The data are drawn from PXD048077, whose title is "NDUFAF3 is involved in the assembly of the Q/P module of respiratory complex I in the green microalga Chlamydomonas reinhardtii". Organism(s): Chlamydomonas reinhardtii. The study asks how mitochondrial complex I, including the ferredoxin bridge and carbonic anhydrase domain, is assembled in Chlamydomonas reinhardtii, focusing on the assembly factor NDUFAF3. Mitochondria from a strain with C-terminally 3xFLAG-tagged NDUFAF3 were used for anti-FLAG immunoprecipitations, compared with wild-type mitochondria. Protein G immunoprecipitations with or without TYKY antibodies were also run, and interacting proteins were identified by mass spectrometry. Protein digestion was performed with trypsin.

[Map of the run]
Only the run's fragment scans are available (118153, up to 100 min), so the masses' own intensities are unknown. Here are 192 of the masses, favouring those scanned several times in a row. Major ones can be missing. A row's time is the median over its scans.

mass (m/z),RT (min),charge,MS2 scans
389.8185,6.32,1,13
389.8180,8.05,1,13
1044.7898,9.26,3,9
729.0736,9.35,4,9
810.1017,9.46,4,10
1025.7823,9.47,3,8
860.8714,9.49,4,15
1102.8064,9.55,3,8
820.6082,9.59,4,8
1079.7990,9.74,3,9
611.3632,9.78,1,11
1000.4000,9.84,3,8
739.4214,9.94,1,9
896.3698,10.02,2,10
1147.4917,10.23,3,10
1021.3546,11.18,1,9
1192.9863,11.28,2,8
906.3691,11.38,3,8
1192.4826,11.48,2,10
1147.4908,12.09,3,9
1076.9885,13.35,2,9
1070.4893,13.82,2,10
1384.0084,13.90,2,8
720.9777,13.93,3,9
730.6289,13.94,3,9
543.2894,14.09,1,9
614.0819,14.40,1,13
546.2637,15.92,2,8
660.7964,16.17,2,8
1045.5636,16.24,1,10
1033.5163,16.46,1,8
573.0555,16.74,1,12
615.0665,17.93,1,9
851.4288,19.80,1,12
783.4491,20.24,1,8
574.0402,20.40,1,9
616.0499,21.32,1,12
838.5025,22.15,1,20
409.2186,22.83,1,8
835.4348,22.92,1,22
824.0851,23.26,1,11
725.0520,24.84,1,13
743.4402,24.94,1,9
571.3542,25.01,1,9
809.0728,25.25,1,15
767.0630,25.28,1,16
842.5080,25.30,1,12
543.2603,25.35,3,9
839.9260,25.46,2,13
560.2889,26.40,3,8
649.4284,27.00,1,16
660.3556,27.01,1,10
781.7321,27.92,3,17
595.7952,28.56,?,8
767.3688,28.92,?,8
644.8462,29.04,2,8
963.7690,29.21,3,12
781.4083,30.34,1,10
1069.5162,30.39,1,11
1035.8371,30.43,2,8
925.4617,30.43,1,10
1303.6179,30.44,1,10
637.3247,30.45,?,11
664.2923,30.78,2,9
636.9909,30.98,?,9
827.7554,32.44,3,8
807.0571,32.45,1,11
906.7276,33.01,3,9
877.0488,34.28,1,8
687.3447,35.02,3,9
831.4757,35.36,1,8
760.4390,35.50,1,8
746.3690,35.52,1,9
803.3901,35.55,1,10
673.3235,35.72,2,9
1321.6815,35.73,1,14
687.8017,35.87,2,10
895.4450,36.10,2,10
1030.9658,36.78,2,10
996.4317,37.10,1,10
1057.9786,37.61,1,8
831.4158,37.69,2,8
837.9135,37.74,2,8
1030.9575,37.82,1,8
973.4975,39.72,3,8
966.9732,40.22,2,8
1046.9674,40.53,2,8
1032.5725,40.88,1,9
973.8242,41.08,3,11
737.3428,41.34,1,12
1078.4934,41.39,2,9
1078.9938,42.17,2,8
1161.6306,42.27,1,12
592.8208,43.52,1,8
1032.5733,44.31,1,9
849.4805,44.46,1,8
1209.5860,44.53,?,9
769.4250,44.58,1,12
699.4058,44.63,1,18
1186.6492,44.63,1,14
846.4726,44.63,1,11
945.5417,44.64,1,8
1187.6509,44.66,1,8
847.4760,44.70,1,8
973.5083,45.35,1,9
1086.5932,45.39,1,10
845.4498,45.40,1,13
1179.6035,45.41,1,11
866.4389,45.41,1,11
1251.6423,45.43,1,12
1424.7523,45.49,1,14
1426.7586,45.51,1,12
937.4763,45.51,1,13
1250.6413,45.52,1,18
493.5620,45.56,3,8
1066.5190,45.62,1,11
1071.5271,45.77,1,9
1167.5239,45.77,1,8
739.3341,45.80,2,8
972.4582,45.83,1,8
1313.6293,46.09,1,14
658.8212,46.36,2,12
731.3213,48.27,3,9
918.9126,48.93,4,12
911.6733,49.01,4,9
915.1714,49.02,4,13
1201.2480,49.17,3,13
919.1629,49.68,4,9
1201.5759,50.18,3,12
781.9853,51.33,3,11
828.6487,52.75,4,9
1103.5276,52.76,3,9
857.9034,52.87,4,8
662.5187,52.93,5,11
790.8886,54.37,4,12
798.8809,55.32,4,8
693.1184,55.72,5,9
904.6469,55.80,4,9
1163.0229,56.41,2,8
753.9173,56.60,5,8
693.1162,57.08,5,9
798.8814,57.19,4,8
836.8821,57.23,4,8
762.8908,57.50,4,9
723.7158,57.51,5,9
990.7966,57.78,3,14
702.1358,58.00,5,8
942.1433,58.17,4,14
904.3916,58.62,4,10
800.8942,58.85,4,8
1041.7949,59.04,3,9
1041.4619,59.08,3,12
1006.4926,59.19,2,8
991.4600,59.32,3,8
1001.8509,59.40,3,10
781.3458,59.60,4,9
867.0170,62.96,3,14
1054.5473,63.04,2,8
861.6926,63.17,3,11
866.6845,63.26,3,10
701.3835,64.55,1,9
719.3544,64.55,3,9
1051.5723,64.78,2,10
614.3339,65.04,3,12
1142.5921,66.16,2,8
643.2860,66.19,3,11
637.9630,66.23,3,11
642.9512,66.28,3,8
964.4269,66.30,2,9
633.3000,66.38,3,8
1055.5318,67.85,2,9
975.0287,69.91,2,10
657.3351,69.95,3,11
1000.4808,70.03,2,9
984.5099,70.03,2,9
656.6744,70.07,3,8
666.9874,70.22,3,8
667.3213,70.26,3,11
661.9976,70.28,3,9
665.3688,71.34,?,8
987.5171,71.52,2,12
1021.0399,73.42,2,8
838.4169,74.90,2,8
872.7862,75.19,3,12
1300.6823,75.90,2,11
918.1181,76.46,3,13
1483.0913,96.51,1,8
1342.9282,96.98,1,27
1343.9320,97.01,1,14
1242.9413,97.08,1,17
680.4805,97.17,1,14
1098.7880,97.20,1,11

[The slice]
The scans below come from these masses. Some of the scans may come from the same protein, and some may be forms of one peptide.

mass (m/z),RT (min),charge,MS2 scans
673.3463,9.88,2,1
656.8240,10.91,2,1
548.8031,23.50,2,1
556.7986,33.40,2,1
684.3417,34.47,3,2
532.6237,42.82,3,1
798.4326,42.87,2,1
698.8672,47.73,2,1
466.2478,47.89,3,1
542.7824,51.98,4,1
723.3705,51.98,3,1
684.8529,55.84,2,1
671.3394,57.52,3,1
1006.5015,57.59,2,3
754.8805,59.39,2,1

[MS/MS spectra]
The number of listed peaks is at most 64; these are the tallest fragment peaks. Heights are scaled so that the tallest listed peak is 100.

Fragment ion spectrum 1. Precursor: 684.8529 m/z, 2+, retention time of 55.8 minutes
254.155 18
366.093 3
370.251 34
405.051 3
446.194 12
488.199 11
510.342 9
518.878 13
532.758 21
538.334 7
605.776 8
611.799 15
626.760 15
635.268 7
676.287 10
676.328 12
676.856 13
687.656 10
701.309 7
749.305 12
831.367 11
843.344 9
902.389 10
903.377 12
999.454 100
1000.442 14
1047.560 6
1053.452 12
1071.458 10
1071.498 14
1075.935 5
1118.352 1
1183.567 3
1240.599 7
Interpreted peaks: {"831.367": "y6", "902.389": "y7", "999.454": "y8", "1183.567": "y10", "1240.599": "y11", "370.251": "b4", "538.334": "b6", "1053.452": "y9-NH3", "510.342": "a6", "676.328": "prec-NH3²⁺"}
Peptide call: KGIAPAFMC[+57.0215]AFR (strong)

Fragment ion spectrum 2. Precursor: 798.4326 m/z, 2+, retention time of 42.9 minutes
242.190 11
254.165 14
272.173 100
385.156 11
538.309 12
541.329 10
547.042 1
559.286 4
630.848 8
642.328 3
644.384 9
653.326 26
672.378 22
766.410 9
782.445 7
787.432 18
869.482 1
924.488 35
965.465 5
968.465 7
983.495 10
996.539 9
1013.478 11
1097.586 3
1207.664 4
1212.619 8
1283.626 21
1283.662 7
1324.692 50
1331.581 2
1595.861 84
Interpreted peaks: {"272.173": "y2", "787.432": "y7", "924.488": "y8", "1283.626": "y11", "642.328": "y11²⁺", "559.286": "b5", "672.378": "b6", "983.495": "b9", "1324.692": "b12", "644.384": "a6", "1595.861": "prec"}
Peptide call: AKIDMIHSSILDPR (strong)

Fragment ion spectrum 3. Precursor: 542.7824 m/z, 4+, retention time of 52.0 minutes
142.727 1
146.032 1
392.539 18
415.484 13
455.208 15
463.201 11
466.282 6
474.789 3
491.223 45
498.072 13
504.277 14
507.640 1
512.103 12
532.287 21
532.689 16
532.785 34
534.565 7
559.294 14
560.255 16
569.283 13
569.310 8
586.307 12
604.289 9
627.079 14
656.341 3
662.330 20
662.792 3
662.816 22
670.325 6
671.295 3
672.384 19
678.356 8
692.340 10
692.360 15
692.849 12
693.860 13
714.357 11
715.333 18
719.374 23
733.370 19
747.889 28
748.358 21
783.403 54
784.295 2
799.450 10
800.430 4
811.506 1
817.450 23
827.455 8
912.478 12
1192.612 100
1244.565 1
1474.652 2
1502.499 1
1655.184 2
Interpreted peaks: {"466.282": "y3", "678.356": "y5", "532.287": "y9²⁺", "1192.612": "y10", "662.330": "y11²⁺", "491.223": "b4", "586.307": "b5-H2O", "714.357": "b7-H2O", "715.333": "b7-NH3", "827.455": "b8-H2O"}
Peptide call: QFNTIAGLMEGTARPDYKR (strong)

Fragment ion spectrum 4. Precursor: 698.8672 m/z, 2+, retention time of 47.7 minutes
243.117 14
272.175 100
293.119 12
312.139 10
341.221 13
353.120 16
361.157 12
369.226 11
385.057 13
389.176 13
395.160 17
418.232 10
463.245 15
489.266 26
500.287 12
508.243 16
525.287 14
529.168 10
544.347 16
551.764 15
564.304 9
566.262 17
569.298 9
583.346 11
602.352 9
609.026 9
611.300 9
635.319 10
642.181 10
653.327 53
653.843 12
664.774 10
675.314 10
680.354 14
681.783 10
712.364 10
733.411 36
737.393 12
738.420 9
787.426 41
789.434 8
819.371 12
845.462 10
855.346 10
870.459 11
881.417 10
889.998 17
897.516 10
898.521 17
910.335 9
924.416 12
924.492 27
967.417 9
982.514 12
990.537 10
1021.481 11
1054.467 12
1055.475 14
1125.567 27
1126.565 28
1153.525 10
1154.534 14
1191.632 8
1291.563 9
Against scan 2, this peptide measures about 199.13 Da lighter. Shared peaks include scan 2's y2, y7 and y8. Shifted by that mass: that scan's b12 to 1125.567 (b10 here).
Interpreted peaks: {"272.175": "y2", "500.287": "y4", "787.426": "y7", "924.492": "y8", "1125.567": "b10", "1126.565": "b10 isotope"}
Peptide call: IDMIHSSILDPR (strong)

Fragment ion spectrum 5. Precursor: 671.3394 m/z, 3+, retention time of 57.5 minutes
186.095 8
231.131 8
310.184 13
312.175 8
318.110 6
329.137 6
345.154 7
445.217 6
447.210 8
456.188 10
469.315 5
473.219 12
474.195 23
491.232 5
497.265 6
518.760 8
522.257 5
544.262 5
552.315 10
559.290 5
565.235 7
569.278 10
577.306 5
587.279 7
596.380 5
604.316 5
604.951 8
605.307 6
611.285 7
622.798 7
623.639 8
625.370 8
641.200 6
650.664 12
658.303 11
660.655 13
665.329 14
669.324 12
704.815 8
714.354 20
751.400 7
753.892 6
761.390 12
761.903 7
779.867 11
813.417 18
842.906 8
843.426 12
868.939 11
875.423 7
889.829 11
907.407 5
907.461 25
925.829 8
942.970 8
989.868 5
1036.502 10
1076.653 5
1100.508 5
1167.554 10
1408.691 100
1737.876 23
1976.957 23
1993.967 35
Compared with scan 3, the neutral mass is about 156.10 Da lighter. Recurring here: that scan's b4. Shifted by that mass: that scan's y5 to 522.257 (y4 here), y10 to 1036.502 (y9 here).
Interpreted peaks: {"522.257": "y4", "907.461": "y8", "1036.502": "y9", "518.760": "y9²⁺", "1167.554": "y10", "669.324": "y12²⁺", "1408.691": "y13", "761.390": "y14²⁺", "868.939": "y16²⁺", "491.232": "b4", "604.316": "b5", "473.219": "b4-H2O", "474.195": "b4-NH3", "587.279": "b5-NH3", "714.354": "b7-H2O", "842.906": "b16-H2O²⁺", "665.329": "prec-H2O³⁺", "318.110": "internal MEG"}
Peptide call: QFNTIAGLMEGTARPDYK (strong)

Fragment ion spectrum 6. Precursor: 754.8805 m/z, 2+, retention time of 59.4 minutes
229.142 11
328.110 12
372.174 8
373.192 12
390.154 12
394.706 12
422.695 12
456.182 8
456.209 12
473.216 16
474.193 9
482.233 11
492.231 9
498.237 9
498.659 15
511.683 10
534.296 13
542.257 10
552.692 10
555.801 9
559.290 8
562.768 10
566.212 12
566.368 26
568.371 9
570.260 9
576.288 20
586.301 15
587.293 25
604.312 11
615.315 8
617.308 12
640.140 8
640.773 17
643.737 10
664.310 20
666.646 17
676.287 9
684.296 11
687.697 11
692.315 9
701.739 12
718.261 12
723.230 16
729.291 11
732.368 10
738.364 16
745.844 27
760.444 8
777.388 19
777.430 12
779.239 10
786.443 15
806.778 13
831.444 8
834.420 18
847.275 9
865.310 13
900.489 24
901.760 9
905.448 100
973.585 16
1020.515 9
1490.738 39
Compared with scan 5, this peptide measures about 503.25 Da lighter. Recurring here: scan 5's b5. Moved by the same mass, divided by the ion's charge: that scan's y10 to 664.310 (y6 here), y13 to 905.448 (y9 here), y16²⁺ to 617.308 (y12²⁺ here).
Interpreted peaks: {"664.310": "y6", "777.388": "y7", "834.420": "y8", "905.448": "y9", "617.308": "y12²⁺", "604.312": "b5", "732.368": "b7", "372.174": "b3-H2O", "473.216": "b4-H2O", "474.193": "b4-NH3", "586.301": "b5-H2O", "587.293": "b5-NH3", "373.192": "internal AGLM"}
Peptide call: QFNTIAGLMEGTAR (strong)

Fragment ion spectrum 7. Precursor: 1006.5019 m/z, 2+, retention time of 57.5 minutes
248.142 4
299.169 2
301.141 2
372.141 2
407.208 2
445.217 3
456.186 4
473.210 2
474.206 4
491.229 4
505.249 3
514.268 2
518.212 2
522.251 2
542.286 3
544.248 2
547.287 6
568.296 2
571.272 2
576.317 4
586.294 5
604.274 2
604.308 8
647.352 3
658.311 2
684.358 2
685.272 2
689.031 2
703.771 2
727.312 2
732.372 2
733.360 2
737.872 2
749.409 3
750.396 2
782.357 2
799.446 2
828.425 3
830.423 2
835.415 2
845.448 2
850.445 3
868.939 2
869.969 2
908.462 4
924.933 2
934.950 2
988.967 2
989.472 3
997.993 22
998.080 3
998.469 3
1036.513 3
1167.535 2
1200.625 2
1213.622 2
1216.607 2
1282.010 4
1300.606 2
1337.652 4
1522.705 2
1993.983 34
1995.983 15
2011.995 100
The same neutral mass as scan 5, at another charge and at about the same time. The peaks in common include scan 5's b4, b5, y4, y9, y10 and y16²⁺.
Interpreted peaks: {"522.251": "y4", "749.409": "y6", "850.445": "y7", "1036.513": "y9", "1167.535": "y10", "1337.652": "y12", "868.939": "y16²⁺", "491.229": "b4", "604.308": "b5", "732.372": "b7", "845.448": "b8", "473.210": "b4-H2O", "474.206": "b4-NH3", "586.294": "b5-H2O", "658.311": "b6-NH3", "828.425": "b8-NH3", "924.933": "b17-NH3²⁺", "248.142": "a2", "576.317": "a5", "997.993": "prec-NH3²⁺", "2011.995": "prec"}
Peptide call: QFNTIAGLMEGTARPDYK (very strong)

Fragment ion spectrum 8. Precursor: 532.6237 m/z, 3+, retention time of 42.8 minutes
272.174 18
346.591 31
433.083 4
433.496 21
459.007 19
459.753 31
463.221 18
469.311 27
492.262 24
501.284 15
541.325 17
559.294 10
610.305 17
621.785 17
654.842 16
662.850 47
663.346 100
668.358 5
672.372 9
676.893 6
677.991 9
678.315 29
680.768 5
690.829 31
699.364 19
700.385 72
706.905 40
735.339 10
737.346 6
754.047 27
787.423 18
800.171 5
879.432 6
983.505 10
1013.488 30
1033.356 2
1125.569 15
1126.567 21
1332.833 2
The same neutral mass as scan 2, in a different charge state and at about the same time. Recurring here: that scan's b5, b6, b9, y2 and y7.
Interpreted peaks: {"272.174": "y2", "700.385": "y6", "787.423": "y7", "559.294": "b5", "672.372": "b6", "983.505": "b9", "492.262": "b9²⁺", "662.850": "b12²⁺", "879.432": "b8-NH3"}
Peptide call: AKIDMIHSSILDPR (strong)

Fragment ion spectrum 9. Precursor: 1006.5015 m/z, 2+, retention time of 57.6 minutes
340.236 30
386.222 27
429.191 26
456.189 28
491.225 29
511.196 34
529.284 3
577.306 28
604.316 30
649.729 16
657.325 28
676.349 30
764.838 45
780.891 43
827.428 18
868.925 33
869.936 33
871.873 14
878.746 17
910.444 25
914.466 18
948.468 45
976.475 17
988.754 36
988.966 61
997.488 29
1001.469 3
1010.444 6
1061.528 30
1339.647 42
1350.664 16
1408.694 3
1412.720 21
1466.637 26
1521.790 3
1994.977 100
Same precursor as scan 7 and at about the same time. Recurring here: scan 7's b4, b5 and y16²⁺.
Interpreted peaks: {"1408.694": "y13", "1521.790": "y14", "868.925": "y16²⁺", "491.225": "b4", "604.316": "b5", "976.475": "b9", "657.325": "b6-H2O", "827.428": "b8-H2O", "997.488": "prec-H2O²⁺"}
Peptide call: QFNTIAGLMEGTARPDYK (weak)

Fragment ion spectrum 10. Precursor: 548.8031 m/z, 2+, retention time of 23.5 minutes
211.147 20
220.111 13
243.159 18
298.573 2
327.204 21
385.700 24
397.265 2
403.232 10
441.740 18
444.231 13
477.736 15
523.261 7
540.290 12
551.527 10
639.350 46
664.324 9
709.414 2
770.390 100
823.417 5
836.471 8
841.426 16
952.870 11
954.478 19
Interpreted peaks: {"403.232": "y3", "540.290": "y4", "639.350": "y5", "770.390": "y6", "385.700": "y6²⁺", "841.426": "y7", "327.204": "b4", "823.417": "b8", "523.261": "y4-NH3"}
Peptide call: AALAMVHEVR (very strong)

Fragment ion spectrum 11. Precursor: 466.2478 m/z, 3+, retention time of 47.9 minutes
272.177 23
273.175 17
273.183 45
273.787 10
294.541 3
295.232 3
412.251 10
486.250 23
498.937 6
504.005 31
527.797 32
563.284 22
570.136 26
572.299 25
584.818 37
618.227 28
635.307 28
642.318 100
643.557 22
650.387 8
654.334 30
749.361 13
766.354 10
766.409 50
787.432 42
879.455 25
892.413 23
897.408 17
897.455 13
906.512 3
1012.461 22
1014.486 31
Compared with scan 8, the neutral mass is about 199.13 Da lighter. Recurring here: that scan's y2 and y7. Moved by the same mass, divided by the ion's charge: that scan's b12²⁺ to 563.284 (b10²⁺ here).
Interpreted peaks: {"272.177": "y2", "787.432": "y7", "584.818": "y10²⁺", "642.318": "y11²⁺", "897.455": "b8", "563.284": "b10²⁺", "766.354": "b7-H2O", "879.455": "b8-H2O"}
Peptide call: IDMIHSSILDPR (strong)

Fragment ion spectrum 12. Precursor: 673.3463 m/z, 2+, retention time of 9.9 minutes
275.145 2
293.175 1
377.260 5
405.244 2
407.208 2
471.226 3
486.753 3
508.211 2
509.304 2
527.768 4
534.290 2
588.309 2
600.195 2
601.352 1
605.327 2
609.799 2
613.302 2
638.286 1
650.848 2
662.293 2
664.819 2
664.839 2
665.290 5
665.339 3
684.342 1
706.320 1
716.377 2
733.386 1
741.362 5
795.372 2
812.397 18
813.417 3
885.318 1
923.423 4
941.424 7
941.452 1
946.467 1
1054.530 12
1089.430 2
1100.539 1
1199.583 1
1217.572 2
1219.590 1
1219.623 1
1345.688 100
Interpreted peaks: {"613.302": "y5", "684.342": "y6", "741.362": "y7", "812.397": "y8", "941.452": "y9", "471.226": "y9²⁺", "1054.530": "y10", "527.768": "y10²⁺", "1217.572": "y11", "405.244": "b3", "534.290": "b4", "605.327": "b5", "733.386": "b7", "1100.539": "b10", "795.372": "y8-NH3", "923.423": "y9-H2O", "1199.583": "y11-H2O", "588.309": "b5-NH3", "946.467": "b9-NH3", "377.260": "a3", "664.839": "prec-NH3²⁺", "1345.688": "prec", "665.339": "prec-NH3²⁺ isotope"}
Peptide call: KYIEAGATEHAR (very strong)

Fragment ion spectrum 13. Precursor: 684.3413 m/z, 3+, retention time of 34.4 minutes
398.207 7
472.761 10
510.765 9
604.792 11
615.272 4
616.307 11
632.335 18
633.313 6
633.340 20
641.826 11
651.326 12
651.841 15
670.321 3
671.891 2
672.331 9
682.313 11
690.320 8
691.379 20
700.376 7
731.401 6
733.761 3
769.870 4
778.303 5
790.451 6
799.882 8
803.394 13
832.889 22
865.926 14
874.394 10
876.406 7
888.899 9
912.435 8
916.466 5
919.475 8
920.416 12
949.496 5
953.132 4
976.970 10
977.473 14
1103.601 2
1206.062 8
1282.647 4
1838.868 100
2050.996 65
Interpreted peaks: {"803.394": "y6", "916.466": "y7", "604.792": "y9²⁺", "832.889": "y13²⁺", "876.406": "y14²⁺", "1838.868": "y15", "616.307": "b11-NH3²⁺", "865.926": "b15-H2O²⁺", "2050.996": "prec"}
Peptide call: VLSSQN[+0.9840]GREYLLEEEQR (weak) or VLSSQ[+0.9840]NGREYLLEEEQR (very weak)
The site of the modification is ambiguous.

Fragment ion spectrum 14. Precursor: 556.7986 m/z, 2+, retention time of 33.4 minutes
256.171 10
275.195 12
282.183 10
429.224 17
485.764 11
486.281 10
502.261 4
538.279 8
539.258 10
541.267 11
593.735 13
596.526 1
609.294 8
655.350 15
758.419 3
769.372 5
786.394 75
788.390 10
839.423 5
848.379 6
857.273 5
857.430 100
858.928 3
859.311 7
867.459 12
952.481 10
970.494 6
Against scan 10, the neutral mass is about 15.99 Da heavier. Moved by the same mass: that scan's b8 to 839.423, y5 to 655.350, y6 to 786.394, y7 to 857.430.
Interpreted peaks: {"655.350": "y5", "786.394": "y6", "857.430": "y7", "429.224": "y7²⁺", "485.764": "y8²⁺", "839.423": "b8", "538.279": "y4-H2O", "539.258": "y4-NH3", "769.372": "y6-NH3"}
Peptide call: AALAMVH[+15.9949]EVR (weak) or AALAM[+15.9949]VHEVR (very weak)
The site of the modification is ambiguous.

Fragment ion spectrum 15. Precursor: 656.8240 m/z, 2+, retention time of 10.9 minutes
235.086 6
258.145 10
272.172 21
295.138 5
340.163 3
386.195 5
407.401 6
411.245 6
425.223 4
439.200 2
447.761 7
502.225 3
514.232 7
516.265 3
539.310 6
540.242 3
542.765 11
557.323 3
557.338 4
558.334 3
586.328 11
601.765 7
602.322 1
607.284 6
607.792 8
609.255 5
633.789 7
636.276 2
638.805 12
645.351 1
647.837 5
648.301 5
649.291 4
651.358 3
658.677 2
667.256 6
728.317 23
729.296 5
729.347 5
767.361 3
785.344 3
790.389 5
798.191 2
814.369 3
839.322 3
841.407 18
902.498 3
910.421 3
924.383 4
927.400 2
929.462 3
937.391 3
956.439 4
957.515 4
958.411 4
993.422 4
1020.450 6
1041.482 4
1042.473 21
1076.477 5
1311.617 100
Interpreted peaks: {"272.172": "y2", "502.225": "y4", "728.317": "y6", "841.407": "y7", "956.439": "y8", "542.765": "y9²⁺", "607.284": "y10²⁺", "1041.482": "b9", "648.301": "prec-NH3²⁺"}
Peptide call: VEKDIPEDDPR (very strong)

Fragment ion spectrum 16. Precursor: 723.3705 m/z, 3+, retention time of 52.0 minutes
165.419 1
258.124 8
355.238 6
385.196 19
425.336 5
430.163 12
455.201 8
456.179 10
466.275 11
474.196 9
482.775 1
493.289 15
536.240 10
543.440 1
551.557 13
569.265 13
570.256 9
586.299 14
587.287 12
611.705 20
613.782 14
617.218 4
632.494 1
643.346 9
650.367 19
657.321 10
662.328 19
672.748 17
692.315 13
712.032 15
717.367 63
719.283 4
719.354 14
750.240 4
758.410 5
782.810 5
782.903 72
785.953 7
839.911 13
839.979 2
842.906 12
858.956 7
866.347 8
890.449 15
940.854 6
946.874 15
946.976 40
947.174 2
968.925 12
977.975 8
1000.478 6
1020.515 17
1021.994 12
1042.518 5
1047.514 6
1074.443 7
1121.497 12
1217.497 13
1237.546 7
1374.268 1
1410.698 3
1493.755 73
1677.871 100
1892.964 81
Interpreted peaks: {"466.275": "y3", "662.328": "y11²⁺", "1493.755": "y13", "782.903": "y14²⁺", "1677.871": "y15", "1892.964": "y17", "946.976": "y17²⁺", "1020.515": "y18²⁺", "258.124": "b2-H2O", "474.196": "b4-NH3", "586.299": "b5-H2O", "587.287": "b5-NH3", "842.906": "b16-H2O²⁺", "717.367": "prec-H2O³⁺"}
Peptide call: QFNTIAGLMEGTARPDYKR (strong)

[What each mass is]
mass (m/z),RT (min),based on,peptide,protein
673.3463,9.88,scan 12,KYIEAGATEHAR,H(+)-exporting diphosphatase (A8J0B0)
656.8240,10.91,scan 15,VEKDIPEDDPR,H(+)-exporting diphosphatase (A8J0B0)
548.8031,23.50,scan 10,AALAMVHEVR,H(+)-exporting diphosphatase (A8J0B0)
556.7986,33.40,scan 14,AALAMVH[+15.9949]EVR (site uncertain),H(+)-exporting diphosphatase (A8J0B0)
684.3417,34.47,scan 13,VLSSQN[+0.9840]GREYLLEEEQR (uncertain),"H(+)-exporting diphosphatase (A8J0B0), if the peptide is right"
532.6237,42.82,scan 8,AKIDMIHSSILDPR,H(+)-exporting diphosphatase (A8J0B0)
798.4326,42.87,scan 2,AKIDMIHSSILDPR,H(+)-exporting diphosphatase (A8J0B0)
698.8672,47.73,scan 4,IDMIHSSILDPR,H(+)-exporting diphosphatase (A8J0B0)
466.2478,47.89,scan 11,IDMIHSSILDPR,H(+)-exporting diphosphatase (A8J0B0)
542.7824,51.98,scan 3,QFNTIAGLMEGTARPDYKR,H(+)-exporting diphosphatase (A8J0B0)
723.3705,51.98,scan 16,QFNTIAGLMEGTARPDYKR,H(+)-exporting diphosphatase (A8J0B0)
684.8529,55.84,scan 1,KGIAPAFMC[+57.0215]AFR,H(+)-exporting diphosphatase (A8J0B0)
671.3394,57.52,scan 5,QFNTIAGLMEGTARPDYK,H(+)-exporting diphosphatase (A8J0B0)
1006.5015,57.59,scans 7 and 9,QFNTIAGLMEGTARPDYK,H(+)-exporting diphosphatase (A8J0B0)
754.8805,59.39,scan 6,QFNTIAGLMEGTAR,H(+)-exporting diphosphatase (A8J0B0)

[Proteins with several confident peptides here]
- Scans 1, 2, 3, 4, 5, 6, 7, 8, 10, 11, 12, 14, 15 and 16: 9 peptides of H(+)-exporting diphosphatase (CHLRE_09g394436v5, A8J0B0). These scans cover residues 159-170, 244-254, 552-565, 591-600, 602-620 and 686-697 of its 763 residues. Scans 9 and 13 may belong here too.